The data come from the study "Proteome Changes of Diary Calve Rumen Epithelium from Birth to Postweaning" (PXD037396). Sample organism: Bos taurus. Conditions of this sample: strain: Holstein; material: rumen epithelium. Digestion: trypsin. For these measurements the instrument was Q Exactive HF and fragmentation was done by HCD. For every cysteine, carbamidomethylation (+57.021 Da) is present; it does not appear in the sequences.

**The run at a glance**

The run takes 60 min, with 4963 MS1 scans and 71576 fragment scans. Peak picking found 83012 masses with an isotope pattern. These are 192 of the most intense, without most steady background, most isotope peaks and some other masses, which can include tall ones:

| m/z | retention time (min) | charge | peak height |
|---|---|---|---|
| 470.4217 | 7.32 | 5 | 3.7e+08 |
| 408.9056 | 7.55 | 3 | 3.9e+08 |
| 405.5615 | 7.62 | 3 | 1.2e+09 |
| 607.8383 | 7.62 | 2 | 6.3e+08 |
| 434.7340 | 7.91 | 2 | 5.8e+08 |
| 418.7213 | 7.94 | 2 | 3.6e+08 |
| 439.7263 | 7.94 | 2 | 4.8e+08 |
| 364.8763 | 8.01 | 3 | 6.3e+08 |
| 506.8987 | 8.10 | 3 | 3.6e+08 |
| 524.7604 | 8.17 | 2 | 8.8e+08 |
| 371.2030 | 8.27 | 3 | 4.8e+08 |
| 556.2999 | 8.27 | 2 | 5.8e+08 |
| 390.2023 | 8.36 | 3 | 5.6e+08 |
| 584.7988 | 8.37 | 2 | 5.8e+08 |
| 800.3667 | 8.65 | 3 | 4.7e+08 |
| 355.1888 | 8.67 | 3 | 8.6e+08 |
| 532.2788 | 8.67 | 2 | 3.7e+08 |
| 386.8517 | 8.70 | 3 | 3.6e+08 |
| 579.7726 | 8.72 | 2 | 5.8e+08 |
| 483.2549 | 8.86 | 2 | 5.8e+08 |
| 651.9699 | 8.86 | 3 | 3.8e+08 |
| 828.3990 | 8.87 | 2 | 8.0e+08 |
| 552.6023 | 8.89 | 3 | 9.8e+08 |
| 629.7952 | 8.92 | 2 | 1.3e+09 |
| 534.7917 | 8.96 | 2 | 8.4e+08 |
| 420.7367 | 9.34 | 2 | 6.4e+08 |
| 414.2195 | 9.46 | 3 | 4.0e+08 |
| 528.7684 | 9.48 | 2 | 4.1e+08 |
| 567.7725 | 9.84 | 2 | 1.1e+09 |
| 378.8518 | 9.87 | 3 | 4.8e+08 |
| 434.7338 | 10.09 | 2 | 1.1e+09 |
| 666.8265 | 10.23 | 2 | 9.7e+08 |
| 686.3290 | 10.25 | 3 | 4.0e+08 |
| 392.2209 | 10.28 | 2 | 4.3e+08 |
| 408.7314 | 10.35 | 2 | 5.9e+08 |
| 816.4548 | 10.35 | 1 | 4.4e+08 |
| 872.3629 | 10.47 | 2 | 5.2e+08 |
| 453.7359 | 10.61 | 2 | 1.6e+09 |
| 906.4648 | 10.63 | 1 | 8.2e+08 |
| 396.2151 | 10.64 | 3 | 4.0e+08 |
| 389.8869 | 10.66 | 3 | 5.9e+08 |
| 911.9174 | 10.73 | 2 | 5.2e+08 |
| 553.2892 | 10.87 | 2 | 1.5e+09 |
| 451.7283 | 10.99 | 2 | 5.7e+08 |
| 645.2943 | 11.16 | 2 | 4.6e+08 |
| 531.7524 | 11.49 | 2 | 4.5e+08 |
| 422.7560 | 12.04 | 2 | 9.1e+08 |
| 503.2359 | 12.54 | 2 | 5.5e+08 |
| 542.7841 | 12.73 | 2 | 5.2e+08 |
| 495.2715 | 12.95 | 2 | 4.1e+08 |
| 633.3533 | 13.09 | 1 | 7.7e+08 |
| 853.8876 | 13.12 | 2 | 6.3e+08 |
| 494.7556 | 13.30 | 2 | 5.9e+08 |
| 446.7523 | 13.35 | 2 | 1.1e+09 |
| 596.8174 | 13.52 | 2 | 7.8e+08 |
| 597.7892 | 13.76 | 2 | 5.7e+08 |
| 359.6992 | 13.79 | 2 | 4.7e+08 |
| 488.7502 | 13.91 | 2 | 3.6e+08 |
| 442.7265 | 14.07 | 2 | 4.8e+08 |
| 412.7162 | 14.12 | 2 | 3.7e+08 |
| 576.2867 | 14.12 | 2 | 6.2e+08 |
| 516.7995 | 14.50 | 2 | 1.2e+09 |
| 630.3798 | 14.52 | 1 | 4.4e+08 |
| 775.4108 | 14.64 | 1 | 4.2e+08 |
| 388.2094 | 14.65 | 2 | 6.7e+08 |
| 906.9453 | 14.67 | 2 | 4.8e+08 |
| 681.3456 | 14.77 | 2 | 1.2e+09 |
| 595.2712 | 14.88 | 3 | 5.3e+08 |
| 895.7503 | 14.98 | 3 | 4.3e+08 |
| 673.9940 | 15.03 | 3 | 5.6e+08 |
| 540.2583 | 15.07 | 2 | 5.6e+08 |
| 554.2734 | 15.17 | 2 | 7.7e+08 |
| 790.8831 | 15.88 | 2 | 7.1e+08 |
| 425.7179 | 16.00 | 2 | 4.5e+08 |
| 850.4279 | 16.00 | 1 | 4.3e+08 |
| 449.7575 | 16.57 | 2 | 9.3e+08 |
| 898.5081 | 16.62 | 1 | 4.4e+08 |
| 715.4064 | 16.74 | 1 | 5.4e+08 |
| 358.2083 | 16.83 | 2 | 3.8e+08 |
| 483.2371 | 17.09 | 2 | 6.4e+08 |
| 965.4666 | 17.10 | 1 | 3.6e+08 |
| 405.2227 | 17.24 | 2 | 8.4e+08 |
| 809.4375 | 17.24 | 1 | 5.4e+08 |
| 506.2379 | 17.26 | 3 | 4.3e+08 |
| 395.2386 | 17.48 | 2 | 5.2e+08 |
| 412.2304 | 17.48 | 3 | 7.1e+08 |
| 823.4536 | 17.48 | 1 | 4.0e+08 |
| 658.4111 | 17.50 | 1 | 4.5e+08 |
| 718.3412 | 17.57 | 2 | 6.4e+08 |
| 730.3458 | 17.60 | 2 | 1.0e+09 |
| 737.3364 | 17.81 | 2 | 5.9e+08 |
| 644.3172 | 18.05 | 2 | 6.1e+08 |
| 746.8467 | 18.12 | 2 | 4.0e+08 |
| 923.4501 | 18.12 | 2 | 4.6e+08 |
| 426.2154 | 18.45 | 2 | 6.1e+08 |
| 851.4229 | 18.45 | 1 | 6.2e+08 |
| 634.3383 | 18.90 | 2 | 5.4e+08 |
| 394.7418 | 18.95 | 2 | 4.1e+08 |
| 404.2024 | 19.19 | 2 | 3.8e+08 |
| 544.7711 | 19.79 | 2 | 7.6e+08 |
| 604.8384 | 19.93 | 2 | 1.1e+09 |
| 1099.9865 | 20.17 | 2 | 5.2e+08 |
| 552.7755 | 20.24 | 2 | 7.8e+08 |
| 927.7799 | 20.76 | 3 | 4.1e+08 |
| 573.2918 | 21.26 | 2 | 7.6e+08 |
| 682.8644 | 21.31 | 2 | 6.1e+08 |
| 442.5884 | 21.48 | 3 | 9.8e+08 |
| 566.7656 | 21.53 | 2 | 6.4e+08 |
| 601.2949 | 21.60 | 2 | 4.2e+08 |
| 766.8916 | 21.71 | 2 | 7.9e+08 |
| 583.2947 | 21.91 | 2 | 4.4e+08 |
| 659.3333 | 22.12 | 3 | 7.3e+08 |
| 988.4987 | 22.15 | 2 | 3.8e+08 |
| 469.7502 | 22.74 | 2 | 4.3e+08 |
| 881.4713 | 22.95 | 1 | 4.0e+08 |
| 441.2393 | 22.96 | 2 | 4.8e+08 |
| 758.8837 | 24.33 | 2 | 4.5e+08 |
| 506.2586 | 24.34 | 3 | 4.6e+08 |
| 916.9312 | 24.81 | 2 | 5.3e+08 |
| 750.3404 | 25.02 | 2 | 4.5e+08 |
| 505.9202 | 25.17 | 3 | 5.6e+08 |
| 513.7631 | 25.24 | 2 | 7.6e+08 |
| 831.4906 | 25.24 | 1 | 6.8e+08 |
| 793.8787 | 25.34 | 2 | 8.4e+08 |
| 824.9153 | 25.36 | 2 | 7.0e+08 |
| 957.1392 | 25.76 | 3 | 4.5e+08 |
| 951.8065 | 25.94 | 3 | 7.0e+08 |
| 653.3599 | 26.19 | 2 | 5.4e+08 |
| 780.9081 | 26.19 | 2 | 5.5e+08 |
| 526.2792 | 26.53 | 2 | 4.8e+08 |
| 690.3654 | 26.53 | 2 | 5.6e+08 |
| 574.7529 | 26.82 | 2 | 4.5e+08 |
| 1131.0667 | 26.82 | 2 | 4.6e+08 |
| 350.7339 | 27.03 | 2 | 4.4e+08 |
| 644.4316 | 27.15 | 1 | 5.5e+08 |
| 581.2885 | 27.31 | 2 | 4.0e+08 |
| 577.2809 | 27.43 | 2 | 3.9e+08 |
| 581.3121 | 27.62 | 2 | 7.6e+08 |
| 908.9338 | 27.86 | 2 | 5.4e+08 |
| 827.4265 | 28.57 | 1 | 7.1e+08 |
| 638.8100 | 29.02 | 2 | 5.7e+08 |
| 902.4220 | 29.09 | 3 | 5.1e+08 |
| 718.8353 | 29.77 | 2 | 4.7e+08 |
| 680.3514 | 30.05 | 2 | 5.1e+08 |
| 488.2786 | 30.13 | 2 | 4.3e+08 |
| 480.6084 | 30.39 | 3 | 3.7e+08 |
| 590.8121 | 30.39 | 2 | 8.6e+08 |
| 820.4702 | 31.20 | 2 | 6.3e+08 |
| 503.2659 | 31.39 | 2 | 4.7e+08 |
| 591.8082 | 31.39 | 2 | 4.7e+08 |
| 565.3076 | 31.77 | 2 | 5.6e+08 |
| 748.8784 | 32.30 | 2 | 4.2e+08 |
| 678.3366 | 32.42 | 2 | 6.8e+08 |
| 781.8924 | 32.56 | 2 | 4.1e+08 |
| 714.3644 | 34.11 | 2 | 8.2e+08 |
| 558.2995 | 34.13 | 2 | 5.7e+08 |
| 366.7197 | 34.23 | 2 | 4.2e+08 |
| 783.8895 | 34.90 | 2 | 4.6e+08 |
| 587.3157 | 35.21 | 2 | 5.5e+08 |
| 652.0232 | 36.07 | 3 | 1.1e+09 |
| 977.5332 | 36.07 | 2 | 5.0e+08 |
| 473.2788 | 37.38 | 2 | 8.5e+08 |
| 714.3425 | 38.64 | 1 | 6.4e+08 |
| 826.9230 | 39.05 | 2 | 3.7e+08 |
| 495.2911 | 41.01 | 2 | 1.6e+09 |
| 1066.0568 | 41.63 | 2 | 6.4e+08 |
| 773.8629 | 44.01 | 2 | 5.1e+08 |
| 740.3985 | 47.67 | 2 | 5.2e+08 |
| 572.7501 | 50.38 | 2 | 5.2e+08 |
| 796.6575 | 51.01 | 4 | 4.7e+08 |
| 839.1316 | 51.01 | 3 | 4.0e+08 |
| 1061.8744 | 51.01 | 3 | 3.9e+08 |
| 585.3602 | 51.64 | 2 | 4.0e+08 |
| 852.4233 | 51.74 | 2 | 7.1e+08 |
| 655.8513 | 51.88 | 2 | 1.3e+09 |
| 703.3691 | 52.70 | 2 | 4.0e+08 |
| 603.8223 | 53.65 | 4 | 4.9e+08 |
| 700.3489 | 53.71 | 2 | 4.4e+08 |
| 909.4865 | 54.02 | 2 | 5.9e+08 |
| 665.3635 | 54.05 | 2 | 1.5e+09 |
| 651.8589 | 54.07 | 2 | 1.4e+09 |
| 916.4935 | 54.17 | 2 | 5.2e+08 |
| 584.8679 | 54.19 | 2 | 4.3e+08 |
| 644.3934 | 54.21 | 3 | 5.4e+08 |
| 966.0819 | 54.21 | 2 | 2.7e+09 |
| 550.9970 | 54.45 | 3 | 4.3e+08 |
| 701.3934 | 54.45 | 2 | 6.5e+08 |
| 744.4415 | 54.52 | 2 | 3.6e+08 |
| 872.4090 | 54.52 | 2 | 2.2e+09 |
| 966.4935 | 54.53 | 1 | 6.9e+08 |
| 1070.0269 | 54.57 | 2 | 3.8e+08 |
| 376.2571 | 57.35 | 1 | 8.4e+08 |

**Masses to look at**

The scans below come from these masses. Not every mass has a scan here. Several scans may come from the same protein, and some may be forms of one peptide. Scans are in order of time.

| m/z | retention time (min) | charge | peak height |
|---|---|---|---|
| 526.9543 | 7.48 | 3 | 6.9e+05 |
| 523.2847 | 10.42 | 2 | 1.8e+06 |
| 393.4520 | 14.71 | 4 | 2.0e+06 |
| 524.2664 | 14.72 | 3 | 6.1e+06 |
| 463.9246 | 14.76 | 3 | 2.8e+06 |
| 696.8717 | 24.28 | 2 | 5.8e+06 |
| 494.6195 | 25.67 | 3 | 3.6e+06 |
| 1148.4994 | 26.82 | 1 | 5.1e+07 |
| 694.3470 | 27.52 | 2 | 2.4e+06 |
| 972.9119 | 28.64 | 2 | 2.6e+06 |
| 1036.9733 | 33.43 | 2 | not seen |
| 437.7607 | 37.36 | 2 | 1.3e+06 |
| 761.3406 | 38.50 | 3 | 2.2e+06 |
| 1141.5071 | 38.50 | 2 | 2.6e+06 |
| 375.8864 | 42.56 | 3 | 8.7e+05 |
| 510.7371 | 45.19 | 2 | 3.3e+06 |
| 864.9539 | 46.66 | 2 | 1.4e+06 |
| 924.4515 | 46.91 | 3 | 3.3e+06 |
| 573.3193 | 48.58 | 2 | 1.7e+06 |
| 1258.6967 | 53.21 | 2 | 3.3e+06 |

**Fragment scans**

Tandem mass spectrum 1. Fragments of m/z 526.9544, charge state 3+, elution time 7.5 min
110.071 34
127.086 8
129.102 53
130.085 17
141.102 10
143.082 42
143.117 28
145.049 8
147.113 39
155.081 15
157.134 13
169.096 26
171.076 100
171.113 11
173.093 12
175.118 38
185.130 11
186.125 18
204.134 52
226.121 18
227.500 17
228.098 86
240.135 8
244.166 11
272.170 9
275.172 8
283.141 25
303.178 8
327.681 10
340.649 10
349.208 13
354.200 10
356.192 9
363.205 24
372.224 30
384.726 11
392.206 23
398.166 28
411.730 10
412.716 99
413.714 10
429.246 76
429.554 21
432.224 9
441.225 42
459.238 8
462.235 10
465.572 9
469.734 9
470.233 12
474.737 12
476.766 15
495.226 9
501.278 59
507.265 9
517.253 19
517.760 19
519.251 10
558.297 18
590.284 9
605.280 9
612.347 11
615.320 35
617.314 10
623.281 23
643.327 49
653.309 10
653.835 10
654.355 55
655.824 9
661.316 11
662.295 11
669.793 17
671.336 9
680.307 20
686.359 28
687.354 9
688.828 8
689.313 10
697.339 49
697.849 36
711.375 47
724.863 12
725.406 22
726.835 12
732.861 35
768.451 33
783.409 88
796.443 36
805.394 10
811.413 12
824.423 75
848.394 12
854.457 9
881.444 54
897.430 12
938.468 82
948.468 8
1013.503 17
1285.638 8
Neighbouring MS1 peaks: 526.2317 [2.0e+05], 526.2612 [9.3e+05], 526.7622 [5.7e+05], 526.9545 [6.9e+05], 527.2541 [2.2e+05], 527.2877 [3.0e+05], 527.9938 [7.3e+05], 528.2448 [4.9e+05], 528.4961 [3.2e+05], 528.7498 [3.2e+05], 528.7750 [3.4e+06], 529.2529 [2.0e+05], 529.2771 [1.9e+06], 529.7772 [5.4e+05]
Best hit: RKPASGGAAPANPASAR (0.90)
Protein: MutS homolog 3 (MSH3, A0A3Q1NHH2)
Identified fragments: 175.118 = y1+ +R, 501.278 = y5+, 615.320 = y6+ +N, 686.359 = y7+ +A, 783.409 = y8+ +P, 392.206 = y8++, 854.457 = y9+ +A, 432.224 = y15+++, 654.355 = b7+, 725.406 = b8+ +A, 363.205 = b8++, 796.443 = b9+ +A, 354.200 = b8-H2O++, 768.451 = a9+

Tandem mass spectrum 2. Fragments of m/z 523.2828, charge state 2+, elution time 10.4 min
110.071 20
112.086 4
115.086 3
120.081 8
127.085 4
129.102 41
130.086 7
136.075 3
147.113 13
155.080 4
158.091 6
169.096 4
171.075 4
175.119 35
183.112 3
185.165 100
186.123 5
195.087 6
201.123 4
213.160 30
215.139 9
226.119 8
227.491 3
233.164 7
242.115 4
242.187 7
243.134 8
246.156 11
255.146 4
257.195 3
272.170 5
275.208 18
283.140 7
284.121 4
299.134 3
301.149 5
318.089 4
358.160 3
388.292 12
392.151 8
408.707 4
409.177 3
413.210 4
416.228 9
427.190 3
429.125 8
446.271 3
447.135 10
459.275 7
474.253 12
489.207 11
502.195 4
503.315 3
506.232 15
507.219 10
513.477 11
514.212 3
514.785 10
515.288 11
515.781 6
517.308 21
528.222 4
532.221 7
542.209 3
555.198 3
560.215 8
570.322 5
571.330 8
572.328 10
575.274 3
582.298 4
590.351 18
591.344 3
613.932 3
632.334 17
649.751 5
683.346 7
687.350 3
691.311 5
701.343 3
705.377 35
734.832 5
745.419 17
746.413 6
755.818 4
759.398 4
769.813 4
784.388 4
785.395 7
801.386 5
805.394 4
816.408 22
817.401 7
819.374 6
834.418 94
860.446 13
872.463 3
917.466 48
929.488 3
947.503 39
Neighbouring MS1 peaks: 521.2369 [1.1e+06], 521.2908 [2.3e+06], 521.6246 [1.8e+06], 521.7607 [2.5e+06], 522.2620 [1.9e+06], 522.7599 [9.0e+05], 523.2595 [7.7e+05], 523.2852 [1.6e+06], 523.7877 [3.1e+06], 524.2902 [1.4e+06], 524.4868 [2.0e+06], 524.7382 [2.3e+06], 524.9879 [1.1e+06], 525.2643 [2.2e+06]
Best hit: KGDLDATAVR (0.99)
Protein: DNA topoisomerase 2 (TOP2B, A0AAA9T1Q6)
Identified fragments: 175.119 = y1+ +R, 446.271 = y4+ +TAV, 517.308 = y5+ +A, 632.334 = y6+ +D, 745.419 = y7+ +L, 860.446 = y8+ +D, 917.466 = y9+ +G, 186.123 = b2+ +KG, 301.149 = b3+ +D, 701.343 = b7+, 158.091 = y1-NH3+, 169.096 = b2-NH3+, 283.140 = b3-H2O+, 284.121 = b3-NH3+, 112.086 = imm. R-NH3

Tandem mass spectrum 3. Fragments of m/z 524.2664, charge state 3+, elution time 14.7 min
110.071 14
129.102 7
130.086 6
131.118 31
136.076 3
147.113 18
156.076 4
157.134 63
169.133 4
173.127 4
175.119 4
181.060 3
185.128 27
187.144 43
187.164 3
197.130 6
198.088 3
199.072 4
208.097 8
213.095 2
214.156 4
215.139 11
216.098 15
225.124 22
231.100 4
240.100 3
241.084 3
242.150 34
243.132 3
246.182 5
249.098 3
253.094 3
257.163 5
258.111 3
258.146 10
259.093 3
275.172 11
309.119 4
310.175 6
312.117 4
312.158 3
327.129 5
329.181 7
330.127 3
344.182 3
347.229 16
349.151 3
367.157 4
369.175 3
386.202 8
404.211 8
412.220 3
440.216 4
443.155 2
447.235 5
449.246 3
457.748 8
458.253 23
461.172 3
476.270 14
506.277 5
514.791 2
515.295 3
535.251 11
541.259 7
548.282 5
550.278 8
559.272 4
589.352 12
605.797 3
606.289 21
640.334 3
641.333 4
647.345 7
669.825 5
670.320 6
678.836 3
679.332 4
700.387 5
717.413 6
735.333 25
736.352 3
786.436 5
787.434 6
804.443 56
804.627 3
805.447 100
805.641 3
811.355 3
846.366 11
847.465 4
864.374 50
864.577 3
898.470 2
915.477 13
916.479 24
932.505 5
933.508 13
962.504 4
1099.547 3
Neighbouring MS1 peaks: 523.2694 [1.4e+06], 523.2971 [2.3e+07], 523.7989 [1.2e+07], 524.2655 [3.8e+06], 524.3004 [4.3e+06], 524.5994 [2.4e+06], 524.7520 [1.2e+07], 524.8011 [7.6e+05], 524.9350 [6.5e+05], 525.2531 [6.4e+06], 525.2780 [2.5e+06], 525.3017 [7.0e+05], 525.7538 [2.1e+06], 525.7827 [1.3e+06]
Best hit: TLEQHDSIVTHYK (0.99)
Protein: General vesicular transport factor p115 (USO1, P41541)
Identified fragments: 147.113 = y1+ +K, 310.175 = y2+ +Y, 447.235 = y3+ +H, 548.282 = y4+ +T, 647.345 = y5+ +V, 847.465 = y7+ +SI, 962.504 = y8+ +D, 1099.547 = y9+ +H, 550.278 = y9++, 678.836 = y11++ +EQ, 215.139 = b2+ +TL, 344.182 = b3+ +E, 811.355 = b7+, 129.102 = y1-H2O+, 130.086 = y1-NH3+, 605.797 = y10-NH3++, 669.825 = y11-H2O++, 670.320 = y11-NH3++, 197.130 = b2-H2O+, 187.144 = a2+, 110.071 = imm. H, 136.076 = imm. Y, 679.332 = y11++ isotope
Probably co-isolated: ALEEAMEQK/2 at m/z 524.75, with 185.128 = b2+, 275.172 = y2+, 404.211 = y3+, 535.251 = y4+, 606.289 = y5+, 735.333 = y6+, 864.374 = y7+

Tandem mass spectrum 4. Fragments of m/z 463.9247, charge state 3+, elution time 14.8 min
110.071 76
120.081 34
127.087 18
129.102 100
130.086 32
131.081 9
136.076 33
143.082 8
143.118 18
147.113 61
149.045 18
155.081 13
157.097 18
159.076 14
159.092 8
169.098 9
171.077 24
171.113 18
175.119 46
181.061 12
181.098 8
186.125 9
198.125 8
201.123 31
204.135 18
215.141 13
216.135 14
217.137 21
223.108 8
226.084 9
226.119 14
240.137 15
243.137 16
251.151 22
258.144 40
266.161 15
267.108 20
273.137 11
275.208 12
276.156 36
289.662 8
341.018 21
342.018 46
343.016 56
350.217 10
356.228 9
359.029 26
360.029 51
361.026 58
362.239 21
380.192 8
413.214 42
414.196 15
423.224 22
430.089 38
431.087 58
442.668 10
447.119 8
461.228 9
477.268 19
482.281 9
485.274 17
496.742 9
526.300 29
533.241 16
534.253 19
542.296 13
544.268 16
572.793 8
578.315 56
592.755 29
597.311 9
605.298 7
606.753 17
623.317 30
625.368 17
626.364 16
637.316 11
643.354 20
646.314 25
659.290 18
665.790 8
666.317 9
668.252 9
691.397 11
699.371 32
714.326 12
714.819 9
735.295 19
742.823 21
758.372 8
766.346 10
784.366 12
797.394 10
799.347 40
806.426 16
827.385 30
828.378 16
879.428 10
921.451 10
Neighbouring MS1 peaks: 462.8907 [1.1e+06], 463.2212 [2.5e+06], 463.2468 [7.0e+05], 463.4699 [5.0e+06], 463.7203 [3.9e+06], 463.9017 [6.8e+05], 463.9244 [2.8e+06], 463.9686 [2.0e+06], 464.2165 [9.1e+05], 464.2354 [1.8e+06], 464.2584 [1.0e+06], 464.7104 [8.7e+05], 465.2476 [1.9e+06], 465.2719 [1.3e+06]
Best hit: NKLEVDITDSKK (0.99)
Protein: General vesicular transport factor p115 (USO1, P41541)
Identified fragments: 147.113 = y1+ +K, 275.208 = y2+ +K, 362.239 = y3+ +S, 477.268 = y4+ +D, 578.315 = y5+ +T, 289.662 = y5++, 691.397 = y6+ +I, 806.426 = y7+ +D, 356.228 = b3+ +NKL, 485.274 = b4+ +E, 243.137 = b4++, 699.371 = b6+ +VD, 129.102 = y1-H2O+, 130.086 = y1-NH3+, 226.119 = b2-NH3+

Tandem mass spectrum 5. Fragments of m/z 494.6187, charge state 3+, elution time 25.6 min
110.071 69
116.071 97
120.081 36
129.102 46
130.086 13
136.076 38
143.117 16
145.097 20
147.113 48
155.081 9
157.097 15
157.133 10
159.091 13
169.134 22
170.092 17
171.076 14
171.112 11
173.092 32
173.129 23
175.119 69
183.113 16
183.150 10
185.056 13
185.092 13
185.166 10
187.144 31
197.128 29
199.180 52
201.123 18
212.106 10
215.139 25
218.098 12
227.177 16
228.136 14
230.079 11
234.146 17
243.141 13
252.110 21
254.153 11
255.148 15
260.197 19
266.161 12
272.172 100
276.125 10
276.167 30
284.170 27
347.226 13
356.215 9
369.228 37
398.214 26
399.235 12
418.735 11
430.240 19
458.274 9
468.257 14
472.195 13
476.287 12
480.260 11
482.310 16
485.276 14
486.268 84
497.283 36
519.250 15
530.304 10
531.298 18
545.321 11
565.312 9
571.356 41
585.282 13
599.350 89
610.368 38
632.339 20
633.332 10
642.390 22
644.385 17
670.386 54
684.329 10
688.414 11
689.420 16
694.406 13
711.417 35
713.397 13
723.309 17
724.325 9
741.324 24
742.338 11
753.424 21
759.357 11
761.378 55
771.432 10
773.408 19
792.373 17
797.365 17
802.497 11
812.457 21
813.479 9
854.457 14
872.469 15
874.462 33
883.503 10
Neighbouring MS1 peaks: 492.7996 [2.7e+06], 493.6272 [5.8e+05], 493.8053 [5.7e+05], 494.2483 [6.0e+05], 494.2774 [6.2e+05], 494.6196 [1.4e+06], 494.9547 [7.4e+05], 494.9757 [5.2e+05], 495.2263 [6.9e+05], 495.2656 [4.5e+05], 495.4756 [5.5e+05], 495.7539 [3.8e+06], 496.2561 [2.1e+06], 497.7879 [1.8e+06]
Best hit: RLESIATTLVNHK (0.99)
Protein: Rabankyrin-5 (ANKFY1, A0A3Q1MD15)
Identified fragments: 147.113 = y1+ +K, 284.170 = y2+ +H, 398.214 = y3+ +N, 497.283 = y4+ +V, 610.368 = y5+ +L, 711.417 = y6+ +T, 356.215 = y6++, 812.457 = y7+ +T, 883.503 = y8+ +A, 399.235 = b3+ +RLE, 486.268 = b4+ +S, 599.350 = b5+ +I, 670.386 = b6+ +A, 771.432 = b7+ +T, 872.469 = b8+ +T, 129.102 = y1-H2O+, 130.086 = y1-NH3+, 266.161 = y2-H2O+, 480.260 = y4-NH3+, 468.257 = b4-H2O+, 753.424 = b7-H2O+, 854.457 = b8-H2O+, 458.274 = a4+, 571.356 = a5+, 642.390 = a6+, 110.071 = imm. H

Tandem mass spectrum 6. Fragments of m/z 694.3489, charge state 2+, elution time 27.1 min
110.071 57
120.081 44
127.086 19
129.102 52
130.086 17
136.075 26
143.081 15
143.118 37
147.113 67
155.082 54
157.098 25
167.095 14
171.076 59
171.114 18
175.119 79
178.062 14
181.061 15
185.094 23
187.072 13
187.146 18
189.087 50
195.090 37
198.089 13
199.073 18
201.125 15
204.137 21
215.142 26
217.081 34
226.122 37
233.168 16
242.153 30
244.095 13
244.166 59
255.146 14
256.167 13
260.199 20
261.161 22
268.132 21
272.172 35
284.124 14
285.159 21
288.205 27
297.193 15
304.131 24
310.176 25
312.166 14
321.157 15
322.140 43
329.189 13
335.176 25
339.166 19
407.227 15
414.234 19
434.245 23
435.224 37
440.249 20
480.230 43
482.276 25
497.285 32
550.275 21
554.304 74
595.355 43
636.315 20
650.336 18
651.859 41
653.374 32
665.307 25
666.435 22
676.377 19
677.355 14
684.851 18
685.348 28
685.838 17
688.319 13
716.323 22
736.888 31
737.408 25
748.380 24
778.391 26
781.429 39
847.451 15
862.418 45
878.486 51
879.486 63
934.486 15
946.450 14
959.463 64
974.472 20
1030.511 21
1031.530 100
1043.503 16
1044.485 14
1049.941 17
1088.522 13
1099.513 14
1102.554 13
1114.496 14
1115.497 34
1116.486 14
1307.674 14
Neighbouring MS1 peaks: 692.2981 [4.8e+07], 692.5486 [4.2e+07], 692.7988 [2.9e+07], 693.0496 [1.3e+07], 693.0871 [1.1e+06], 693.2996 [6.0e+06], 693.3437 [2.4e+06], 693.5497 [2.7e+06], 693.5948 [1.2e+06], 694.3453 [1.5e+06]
Best hit: SPTAPSVFSPAGNR (0.99)
Protein: Negative elongation factor complex member A (NELFA, A6QQS5)
Identified fragments: 175.119 = y1+ +R, 748.380 = y7+, 847.451 = y8+ +V, 934.486 = y9+ +S, 1031.530 = y10+ +P, 1102.554 = y11+ +A, 185.094 = b2+ +SP, 268.132 = b3-H2O+, 339.166 = b4-H2O+, 157.098 = a2+, 685.348 = precursor-H2O++, 685.838 = precursor-NH3++, 120.081 = imm. F

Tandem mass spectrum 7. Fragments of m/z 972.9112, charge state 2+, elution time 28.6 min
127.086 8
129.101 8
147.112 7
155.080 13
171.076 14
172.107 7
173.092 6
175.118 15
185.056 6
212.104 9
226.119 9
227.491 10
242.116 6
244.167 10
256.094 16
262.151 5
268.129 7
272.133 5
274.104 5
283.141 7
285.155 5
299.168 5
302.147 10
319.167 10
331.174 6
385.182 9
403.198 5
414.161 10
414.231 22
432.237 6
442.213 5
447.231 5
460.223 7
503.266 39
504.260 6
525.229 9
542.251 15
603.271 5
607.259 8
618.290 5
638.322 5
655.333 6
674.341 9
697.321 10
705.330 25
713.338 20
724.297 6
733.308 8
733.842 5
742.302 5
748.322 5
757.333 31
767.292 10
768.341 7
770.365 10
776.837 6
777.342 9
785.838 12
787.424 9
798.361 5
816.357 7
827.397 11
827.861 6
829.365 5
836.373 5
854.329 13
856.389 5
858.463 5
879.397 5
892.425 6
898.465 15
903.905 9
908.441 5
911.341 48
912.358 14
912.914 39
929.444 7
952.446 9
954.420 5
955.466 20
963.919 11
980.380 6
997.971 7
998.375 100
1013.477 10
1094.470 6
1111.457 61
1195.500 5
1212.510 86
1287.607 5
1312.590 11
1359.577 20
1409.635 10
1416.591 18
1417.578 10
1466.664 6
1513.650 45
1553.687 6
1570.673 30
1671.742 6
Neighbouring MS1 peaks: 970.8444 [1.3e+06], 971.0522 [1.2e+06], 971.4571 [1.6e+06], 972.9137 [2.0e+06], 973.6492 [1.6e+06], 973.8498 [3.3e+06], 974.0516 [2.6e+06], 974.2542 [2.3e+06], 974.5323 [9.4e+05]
Best hit: DSATGPGFTLSGSCCQGSR (0.99)
Protein: Ly6/PLAUR domain-containing protein 3 (LYPD3, F1MHK5)
Identified fragments: 175.118 = y1+ +R, 262.151 = y2+ +S, 319.167 = y3+ +G, 447.231 = y4+ +Q, 607.259 = y5+ +C, 767.292 = y6+ +C, 854.329 = y7+ +S, 911.341 = y8+ +G, 998.375 = y9+ +S, 1111.457 = y10+ +L, 1212.510 = y11+ +T, 1359.577 = y12+ +F, 1416.591 = y13+ +G, 1513.650 = y14+ +P, 757.333 = y14++, 1570.673 = y15+ +G, 785.838 = y15++, 1671.742 = y16+ +T, 836.373 = y16++, 274.104 = b3+ +DSA, 733.308 = b8+, 302.147 = y3-NH3+, 980.380 = y9-H2O+, 1195.500 = y11-NH3+, 748.322 = y14-H2O++, 776.837 = y15-H2O++, 777.342 = y15-NH3++, 827.861 = y16-NH3++, 185.056 = b2-H2O+, 256.094 = b3-H2O+, 414.161 = b5-H2O+, 816.357 = b9-H2O+, 929.444 = b10-H2O+, 963.919 = precursor-H2O++, 127.086 = int(GP-CO), 155.080 = int(GP), 173.092 = int(AT), 212.104 = int(GPG), 403.198 = int(PGFT)

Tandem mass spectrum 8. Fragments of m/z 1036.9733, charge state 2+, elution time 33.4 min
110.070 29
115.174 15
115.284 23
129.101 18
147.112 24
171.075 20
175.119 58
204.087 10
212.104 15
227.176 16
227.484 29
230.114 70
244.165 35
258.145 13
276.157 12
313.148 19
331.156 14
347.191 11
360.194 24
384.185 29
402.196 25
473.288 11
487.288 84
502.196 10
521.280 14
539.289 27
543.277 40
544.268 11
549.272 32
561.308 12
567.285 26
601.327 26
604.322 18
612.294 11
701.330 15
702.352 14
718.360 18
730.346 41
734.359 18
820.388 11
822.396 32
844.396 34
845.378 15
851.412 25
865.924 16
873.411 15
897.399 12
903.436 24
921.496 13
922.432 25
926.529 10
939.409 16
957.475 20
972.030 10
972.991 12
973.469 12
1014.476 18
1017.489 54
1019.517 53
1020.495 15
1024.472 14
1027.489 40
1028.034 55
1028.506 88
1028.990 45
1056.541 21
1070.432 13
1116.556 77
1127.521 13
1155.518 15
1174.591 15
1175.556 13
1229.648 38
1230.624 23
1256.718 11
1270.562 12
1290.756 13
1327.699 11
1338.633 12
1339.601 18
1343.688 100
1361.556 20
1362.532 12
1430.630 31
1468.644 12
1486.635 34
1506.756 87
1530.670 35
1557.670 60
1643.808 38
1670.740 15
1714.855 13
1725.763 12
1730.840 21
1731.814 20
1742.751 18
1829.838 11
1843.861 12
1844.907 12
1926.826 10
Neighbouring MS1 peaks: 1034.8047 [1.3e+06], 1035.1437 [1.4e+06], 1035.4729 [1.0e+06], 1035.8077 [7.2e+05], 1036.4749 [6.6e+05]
Best hit: LLELDQPPQDDEDPDSPK with a sodium ion in place of a proton (+21.982 Da) (unlocalised) (0.25)
Protein: Cathelicidin-1 (CATHL1, P22226), if the peptide is right
Identified fragments: 147.112 = y1+ +K, 244.165 = y2+ +P, 543.277 = y5+ +PDS, 227.176 = b2+ +LL, 734.359 = b6+, 1056.541 = b9+ +PPQ, 1530.670 = b13+, 1742.751 = b15+ +PD, 1926.826 = b17+ +SP, 129.101 = y1-H2O+, 360.194 = b3-H2O+

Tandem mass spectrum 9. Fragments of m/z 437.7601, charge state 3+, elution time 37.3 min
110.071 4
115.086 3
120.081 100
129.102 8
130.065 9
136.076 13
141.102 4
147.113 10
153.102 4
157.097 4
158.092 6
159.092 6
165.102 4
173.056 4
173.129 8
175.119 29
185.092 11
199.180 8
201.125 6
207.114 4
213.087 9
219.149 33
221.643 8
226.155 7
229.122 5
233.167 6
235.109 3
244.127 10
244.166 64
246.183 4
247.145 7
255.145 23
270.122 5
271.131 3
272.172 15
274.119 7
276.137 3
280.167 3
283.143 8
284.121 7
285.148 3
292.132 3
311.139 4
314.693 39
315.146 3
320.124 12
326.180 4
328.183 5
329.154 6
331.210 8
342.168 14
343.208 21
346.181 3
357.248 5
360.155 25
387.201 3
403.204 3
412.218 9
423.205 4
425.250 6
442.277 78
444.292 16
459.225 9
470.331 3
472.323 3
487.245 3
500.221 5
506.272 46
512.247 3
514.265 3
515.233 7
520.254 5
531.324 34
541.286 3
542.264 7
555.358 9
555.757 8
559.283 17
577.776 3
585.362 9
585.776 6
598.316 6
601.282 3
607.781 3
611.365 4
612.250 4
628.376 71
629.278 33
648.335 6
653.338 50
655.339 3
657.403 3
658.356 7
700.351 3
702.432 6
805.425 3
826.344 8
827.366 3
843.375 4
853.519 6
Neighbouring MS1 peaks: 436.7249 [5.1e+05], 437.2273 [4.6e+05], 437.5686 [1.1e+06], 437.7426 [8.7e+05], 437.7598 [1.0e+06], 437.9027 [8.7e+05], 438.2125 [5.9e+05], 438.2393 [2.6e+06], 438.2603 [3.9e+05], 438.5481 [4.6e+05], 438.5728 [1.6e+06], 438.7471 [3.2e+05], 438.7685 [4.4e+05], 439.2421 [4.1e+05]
Best hit: no confident match
Some peaks fit a peptide that may have been co-isolated: GRDWNVDLIPK/3 at m/z 438.24, with 147.113 = y1+, 244.166 = y2+, 329.154 = b3+, 357.248 = y3+, 470.331 = y4+, 515.233 = b4+, 585.362 = y5+, 629.278 = b5+, 843.375 = b7+

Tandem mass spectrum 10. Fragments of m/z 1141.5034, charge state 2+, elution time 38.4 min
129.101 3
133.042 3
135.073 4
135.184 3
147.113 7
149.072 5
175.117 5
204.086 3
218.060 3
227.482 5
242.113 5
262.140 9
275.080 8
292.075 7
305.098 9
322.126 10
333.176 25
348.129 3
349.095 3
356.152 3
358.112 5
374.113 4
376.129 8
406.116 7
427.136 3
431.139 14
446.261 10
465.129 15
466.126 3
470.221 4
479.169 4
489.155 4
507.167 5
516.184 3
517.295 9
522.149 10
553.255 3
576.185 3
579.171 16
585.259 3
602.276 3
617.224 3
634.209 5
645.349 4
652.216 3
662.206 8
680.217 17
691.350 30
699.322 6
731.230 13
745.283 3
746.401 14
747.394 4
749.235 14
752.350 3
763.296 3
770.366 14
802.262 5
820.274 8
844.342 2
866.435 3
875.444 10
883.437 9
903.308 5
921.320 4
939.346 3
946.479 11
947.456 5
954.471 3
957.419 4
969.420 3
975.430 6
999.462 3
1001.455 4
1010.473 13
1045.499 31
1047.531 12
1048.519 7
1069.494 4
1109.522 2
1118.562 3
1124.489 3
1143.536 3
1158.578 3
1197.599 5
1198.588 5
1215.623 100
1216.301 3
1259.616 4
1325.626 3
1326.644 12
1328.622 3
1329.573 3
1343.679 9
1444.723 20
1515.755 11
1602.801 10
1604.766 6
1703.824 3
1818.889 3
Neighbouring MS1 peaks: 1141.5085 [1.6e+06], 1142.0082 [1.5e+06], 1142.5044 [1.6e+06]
Best hit: (ac)-MMCGGTSATQPATAETQAIADK (0.99)
Protein: Cystatin-B (CSTB, P25417)
Identified fragments: 147.113 = y1+ +K, 262.140 = y2+ +D, 333.176 = y3+ +A, 446.261 = y4+ +I, 517.295 = y5+ +A, 645.349 = y6+ +Q, 746.401 = y7+ +T, 875.444 = y8+ +E, 946.479 = y9+ +A, 1047.531 = y10+ +T, 1118.562 = y11+ +A, 1215.623 = y12+ +P, 1343.679 = y13+ +Q, 1444.723 = y14+ +T, 1515.755 = y15+ +A, 1602.801 = y16+ +S, 1703.824 = y17+ +T, 305.098 = b2+ +(ac)-MM, 465.129 = b3+ +C, 522.149 = b4+ +G, 579.171 = b5+ +G, 680.217 = b6+ +T, 939.346 = b9+ +SAT, 129.101 = y1-H2O+, 1197.599 = y12-H2O+, 1198.588 = y12-NH3+, 1326.644 = y13-NH3+, 662.206 = b6-H2O+, 749.235 = b7-H2O+, 820.274 = b8-H2O+, 921.320 = b9-H2O+, 218.060 = int(CG), 275.080 = int(CGG), 292.075 = int(MC), 376.129 = int(CGGT), 470.221 = int(PATAE), 133.042 = imm. C(cam)

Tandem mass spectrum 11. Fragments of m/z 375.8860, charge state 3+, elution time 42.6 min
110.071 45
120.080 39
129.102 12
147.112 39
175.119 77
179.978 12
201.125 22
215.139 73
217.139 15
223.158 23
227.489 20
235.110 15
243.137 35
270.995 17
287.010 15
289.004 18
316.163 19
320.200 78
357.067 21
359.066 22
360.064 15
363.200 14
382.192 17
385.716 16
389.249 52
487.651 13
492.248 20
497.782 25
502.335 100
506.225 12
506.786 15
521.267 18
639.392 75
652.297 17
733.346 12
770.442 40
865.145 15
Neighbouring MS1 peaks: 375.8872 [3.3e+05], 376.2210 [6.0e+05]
Best hit: LELMHILTR (0.99)
Protein: Caspase-3 (CASP3, Q08DY9)
Identified fragments: 175.119 = y1+ +R, 389.249 = y3+ +LT, 502.335 = y4+ +I, 639.392 = y5+ +H, 320.200 = y5++, 770.442 = y6+ +M, 385.716 = y6++, 506.786 = y8++ +EL, 243.137 = b2+ +LE, 497.782 = y8-H2O++, 215.139 = a2+, 382.192 = int(LMH), 110.071 = imm. H

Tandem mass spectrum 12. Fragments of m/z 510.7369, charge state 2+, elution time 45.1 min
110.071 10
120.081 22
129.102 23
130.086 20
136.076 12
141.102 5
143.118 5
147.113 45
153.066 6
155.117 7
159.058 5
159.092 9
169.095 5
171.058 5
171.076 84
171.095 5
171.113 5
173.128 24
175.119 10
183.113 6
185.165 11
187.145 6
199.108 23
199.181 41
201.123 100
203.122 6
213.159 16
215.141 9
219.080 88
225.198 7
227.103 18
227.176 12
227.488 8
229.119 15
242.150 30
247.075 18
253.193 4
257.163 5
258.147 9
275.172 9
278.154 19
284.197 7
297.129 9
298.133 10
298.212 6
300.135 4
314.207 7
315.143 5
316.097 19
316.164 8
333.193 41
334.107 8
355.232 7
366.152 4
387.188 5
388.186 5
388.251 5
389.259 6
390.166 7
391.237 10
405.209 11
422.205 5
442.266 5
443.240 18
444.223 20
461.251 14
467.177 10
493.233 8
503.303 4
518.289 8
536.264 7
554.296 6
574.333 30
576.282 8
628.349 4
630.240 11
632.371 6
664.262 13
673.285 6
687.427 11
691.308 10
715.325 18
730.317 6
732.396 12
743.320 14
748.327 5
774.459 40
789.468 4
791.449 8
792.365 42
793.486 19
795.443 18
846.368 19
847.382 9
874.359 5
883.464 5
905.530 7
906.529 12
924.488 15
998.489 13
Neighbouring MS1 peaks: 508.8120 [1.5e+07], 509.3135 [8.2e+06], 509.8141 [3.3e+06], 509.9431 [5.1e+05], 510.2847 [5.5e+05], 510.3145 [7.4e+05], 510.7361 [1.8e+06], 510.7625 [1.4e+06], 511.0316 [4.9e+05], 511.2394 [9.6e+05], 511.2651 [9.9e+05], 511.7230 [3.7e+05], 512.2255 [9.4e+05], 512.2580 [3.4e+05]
Best hit: unidentified

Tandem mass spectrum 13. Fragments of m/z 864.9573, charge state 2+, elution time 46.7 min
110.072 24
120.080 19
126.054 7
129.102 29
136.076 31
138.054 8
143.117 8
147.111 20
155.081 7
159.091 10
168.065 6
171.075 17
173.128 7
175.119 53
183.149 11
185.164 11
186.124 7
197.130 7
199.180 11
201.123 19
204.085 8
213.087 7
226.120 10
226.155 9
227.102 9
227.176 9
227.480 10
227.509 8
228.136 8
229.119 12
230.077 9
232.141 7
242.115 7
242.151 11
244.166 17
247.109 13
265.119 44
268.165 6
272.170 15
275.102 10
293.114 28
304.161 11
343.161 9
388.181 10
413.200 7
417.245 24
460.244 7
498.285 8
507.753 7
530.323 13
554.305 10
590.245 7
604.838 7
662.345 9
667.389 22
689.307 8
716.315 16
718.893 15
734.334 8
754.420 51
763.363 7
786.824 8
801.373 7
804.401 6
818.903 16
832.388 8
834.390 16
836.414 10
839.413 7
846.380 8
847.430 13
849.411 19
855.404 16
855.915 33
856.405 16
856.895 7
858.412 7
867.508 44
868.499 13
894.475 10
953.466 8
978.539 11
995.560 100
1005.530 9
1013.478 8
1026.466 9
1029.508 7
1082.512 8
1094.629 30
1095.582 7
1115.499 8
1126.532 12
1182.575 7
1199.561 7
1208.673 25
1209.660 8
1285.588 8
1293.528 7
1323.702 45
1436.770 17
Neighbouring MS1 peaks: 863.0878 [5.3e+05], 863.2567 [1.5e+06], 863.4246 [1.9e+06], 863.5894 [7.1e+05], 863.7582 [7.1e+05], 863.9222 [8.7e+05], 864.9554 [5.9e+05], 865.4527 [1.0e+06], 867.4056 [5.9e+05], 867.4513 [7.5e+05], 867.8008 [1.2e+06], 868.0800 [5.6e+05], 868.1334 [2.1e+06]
Best hit: EYLDNVQLSHILER (0.90)
Protein: ATP binding cassette subfamily D member 3 (ABCD3, A0A3Q1LG95)
Identified fragments: 175.119 = y1+ +R, 304.161 = y2+ +E, 417.245 = y3+ +L, 530.323 = y4+ +I, 667.389 = y5+ +H, 754.420 = y6+ +S, 867.508 = y7+ +L, 995.560 = y8+ +Q, 498.285 = y8++, 1094.629 = y9+ +V, 1208.673 = y10+ +N, 604.838 = y10++, 1323.702 = y11+ +D, 662.345 = y11++, 1436.770 = y12+ +L, 718.893 = y12++, 293.114 = b2+ +EY, 734.334 = b6+, 1199.561 = b10+, 978.539 = y8-NH3+, 275.102 = b2-H2O+, 388.181 = b3-H2O+, 716.315 = b6-H2O+, 265.119 = a2+, 173.128 = int(LS-CO), 199.180 = int(IL-CO), 201.123 = int(LS), 227.176 = int(IL), 228.136 = int(VQ), 229.119 = int(LD), 230.077 = int(DN), 242.151 = int(QL), 343.161 = int(LDN), 110.072 = imm. H, 136.076 = imm. Y

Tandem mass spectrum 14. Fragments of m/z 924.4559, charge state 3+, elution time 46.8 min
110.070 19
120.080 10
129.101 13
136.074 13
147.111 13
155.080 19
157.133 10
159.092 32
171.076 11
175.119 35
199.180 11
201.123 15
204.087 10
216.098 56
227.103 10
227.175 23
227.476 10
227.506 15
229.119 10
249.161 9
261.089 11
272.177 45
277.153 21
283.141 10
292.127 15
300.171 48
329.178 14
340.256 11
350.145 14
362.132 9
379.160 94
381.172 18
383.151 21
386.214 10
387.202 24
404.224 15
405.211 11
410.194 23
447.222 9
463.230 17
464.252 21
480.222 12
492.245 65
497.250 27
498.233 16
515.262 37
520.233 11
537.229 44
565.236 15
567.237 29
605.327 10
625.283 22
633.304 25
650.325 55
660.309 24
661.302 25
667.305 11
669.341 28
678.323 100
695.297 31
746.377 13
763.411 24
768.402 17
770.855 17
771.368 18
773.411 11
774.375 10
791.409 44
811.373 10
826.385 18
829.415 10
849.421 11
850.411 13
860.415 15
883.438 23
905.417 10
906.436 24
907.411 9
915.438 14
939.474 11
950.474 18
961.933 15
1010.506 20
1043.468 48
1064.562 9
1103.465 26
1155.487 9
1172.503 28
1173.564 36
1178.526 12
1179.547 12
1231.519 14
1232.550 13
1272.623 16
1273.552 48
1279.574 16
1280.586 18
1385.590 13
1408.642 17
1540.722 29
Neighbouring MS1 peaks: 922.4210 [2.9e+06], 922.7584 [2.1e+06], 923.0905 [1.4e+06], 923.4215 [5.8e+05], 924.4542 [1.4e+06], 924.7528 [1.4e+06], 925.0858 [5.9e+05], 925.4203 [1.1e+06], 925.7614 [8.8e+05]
Best hit: none found

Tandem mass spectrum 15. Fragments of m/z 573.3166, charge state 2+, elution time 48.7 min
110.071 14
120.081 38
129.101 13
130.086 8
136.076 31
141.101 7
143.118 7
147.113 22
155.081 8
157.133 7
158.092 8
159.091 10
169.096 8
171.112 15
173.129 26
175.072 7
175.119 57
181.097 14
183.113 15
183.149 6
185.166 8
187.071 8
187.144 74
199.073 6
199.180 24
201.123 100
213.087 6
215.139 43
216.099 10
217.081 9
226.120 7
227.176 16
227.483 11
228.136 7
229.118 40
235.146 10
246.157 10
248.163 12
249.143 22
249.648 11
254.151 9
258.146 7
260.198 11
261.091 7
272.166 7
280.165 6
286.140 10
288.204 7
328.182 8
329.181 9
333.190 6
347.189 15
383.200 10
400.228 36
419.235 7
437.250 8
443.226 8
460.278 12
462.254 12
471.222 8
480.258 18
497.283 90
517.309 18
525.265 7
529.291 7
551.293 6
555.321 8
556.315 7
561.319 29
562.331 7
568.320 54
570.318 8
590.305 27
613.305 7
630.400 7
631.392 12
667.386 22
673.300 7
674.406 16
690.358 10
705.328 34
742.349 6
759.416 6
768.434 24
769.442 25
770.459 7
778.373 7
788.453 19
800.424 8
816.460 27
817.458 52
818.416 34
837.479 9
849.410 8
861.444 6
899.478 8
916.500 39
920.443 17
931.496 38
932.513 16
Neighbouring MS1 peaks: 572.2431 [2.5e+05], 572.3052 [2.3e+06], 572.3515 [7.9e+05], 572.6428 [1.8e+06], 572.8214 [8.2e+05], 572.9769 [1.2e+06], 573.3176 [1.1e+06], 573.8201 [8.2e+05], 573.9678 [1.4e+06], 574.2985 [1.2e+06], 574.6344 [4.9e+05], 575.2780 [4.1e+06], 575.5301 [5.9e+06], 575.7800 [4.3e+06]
Best hit: TLLLDGNPFR (0.80)
Protein: Leucine-rich repeat-containing protein 40 (LRRC40, A0A3Q1MRT9), if the peptide is right
Identified fragments: 175.119 = y1+ +R, 419.235 = y3+ +PF, 590.305 = y5+ +GN, 705.328 = y6+ +D, 818.416 = y7+ +L, 931.496 = y8+ +L, 215.139 = b2+ +TL, 158.092 = y1-NH3+, 187.144 = a2+, 286.140 = int(LDG), 120.081 = imm. F

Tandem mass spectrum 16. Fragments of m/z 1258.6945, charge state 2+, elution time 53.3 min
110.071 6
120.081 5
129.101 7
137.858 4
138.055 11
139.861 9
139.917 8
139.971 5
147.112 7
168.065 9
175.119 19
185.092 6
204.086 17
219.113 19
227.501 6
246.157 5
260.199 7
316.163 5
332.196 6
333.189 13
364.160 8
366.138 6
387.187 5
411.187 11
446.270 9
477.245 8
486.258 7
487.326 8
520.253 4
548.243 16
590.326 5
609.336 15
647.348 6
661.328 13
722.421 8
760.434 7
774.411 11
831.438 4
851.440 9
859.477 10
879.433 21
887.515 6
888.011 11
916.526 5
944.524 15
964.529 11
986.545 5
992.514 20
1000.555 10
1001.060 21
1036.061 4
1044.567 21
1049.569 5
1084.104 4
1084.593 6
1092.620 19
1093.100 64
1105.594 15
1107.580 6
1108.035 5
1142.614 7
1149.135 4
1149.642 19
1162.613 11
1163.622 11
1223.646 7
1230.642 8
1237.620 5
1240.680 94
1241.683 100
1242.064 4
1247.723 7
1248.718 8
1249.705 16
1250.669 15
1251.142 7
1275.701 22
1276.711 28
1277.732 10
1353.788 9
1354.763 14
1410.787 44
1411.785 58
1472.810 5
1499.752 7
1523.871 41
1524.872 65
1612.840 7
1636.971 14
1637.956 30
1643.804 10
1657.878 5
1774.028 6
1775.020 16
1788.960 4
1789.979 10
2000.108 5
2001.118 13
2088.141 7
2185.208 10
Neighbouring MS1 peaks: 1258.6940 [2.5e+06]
Best hit: FALPSPEHILGLPVGQHIYLSAR via the M+1 peak (0.30); FALPSPEHILGLPVGQ(deam)HIYLSAR (0.20)
Protein: NADH-cytochrome b5 reductase 3 (CYB5R3, P07514), if the peptide is right
Identified fragments under the best match: 175.119 = y1+ +R, 246.157 = y2+ +A, 333.189 = y3+ +S, 446.270 = y4+ +L, 609.336 = y5+ +Y, 722.421 = y6+ +I, 859.477 = y7+ +H, 1044.567 = y9+ +GQ, 1240.680 = y11+ +PV, 1353.788 = y12+ +L, 1410.787 = y13+ +G, 1523.871 = y14+ +L, 1636.971 = y15+ +I, 1774.028 = y16+ +H, 887.515 = y16++, 2000.108 = y18+ +PE, 1000.555 = y18++, 1092.620 = y20++ +PS, 1149.135 = y21++ +L, 219.113 = b2+ +FA, 332.196 = b3+ +L, 879.433 = b8+, 992.514 = b9+ +I, 1105.594 = b10+ +L, 1162.613 = b11+ +G, 1275.701 = b12+ +L, 316.163 = y3-NH3+, 1223.646 = y11-NH3+, 1084.104 = y20-NH3++, 1354.763 = b13-H2O+, 851.440 = a8+, 964.529 = a9+, 1247.723 = a12+, 1249.705 = precursor-NH3++, 364.160 = int(PEH), 411.187 = int(PSPE), 477.245 = int(PEHI), 548.243 = int(PSPEH), 590.326 = int(PEHIL), 647.348 = int(PEHILG), 661.328 = int(PSPEHI), 110.071 = imm. H, 120.081 = imm. F, 888.011 = y16++ isotope, 1001.060 = y18++ isotope, 1149.642 = y21++ isotope, 1163.622 = b11+ isotope, 1241.683 = y11+ isotope, 1248.718 = a12+ isotope, 1276.711 = b12+ isotope, 1411.785 = y13+ isotope, 1524.872 = y14+ isotope, 1775.020 = y16+ isotope, 2001.118 = y18+ isotope

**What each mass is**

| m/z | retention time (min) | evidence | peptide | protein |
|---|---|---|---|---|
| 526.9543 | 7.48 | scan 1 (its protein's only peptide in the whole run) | RKPASGGAAPANPASAR | MSH3 (rests on one peptide) |
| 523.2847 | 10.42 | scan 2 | KGDLDATAVR | TOP2B |
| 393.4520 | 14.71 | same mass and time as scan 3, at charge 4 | TLEQHDSIVTHYK | USO1 |
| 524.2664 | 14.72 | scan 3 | TLEQHDSIVTHYK | USO1 |
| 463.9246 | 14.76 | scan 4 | NKLEVDITDSKK | USO1 |
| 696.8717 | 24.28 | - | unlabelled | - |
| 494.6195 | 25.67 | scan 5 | RLESIATTLVNHK | ANKFY1 |
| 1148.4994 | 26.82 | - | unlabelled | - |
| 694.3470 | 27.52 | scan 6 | SPTAPSVFSPAGNR | NELFA |
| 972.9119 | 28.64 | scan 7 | DSATGPGFTLSGSCCQGSR | LYPD3 |
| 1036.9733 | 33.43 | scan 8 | LLELDQPPQDDEDPDSPK + a sodium ion in place of a proton (+21.982 Da) (site open) (only a guess) | CATHL1, if the peptide is right |
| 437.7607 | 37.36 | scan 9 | unlabelled | - |
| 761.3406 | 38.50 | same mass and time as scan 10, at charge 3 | (ac)-MMCGGTSATQPATAETQAIADK | CSTB |
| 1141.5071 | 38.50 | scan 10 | (ac)-MMCGGTSATQPATAETQAIADK | CSTB |
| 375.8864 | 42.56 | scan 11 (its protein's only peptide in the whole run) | LELMHILTR | CASP3 (rests on one peptide) |
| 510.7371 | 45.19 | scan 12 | unlabelled | - |
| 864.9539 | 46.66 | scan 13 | EYLDNVQLSHILER | ABCD3 |
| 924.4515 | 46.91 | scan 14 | unlabelled | - |
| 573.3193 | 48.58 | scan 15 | TLLLDGNPFR (uncertain) | LRRC40, if the peptide is right |
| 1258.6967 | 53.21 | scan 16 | FALPSPEHILGLPVGQHIYLSAR via the M+1 peak (only a guess) | CYB5R3, if the peptide is right |

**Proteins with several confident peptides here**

- Scans 3 and 4: 2 peptides of General vesicular transport factor p115 (USO1, P41541). These scans cover residues 644-656 and 892-903 of its 961 residues.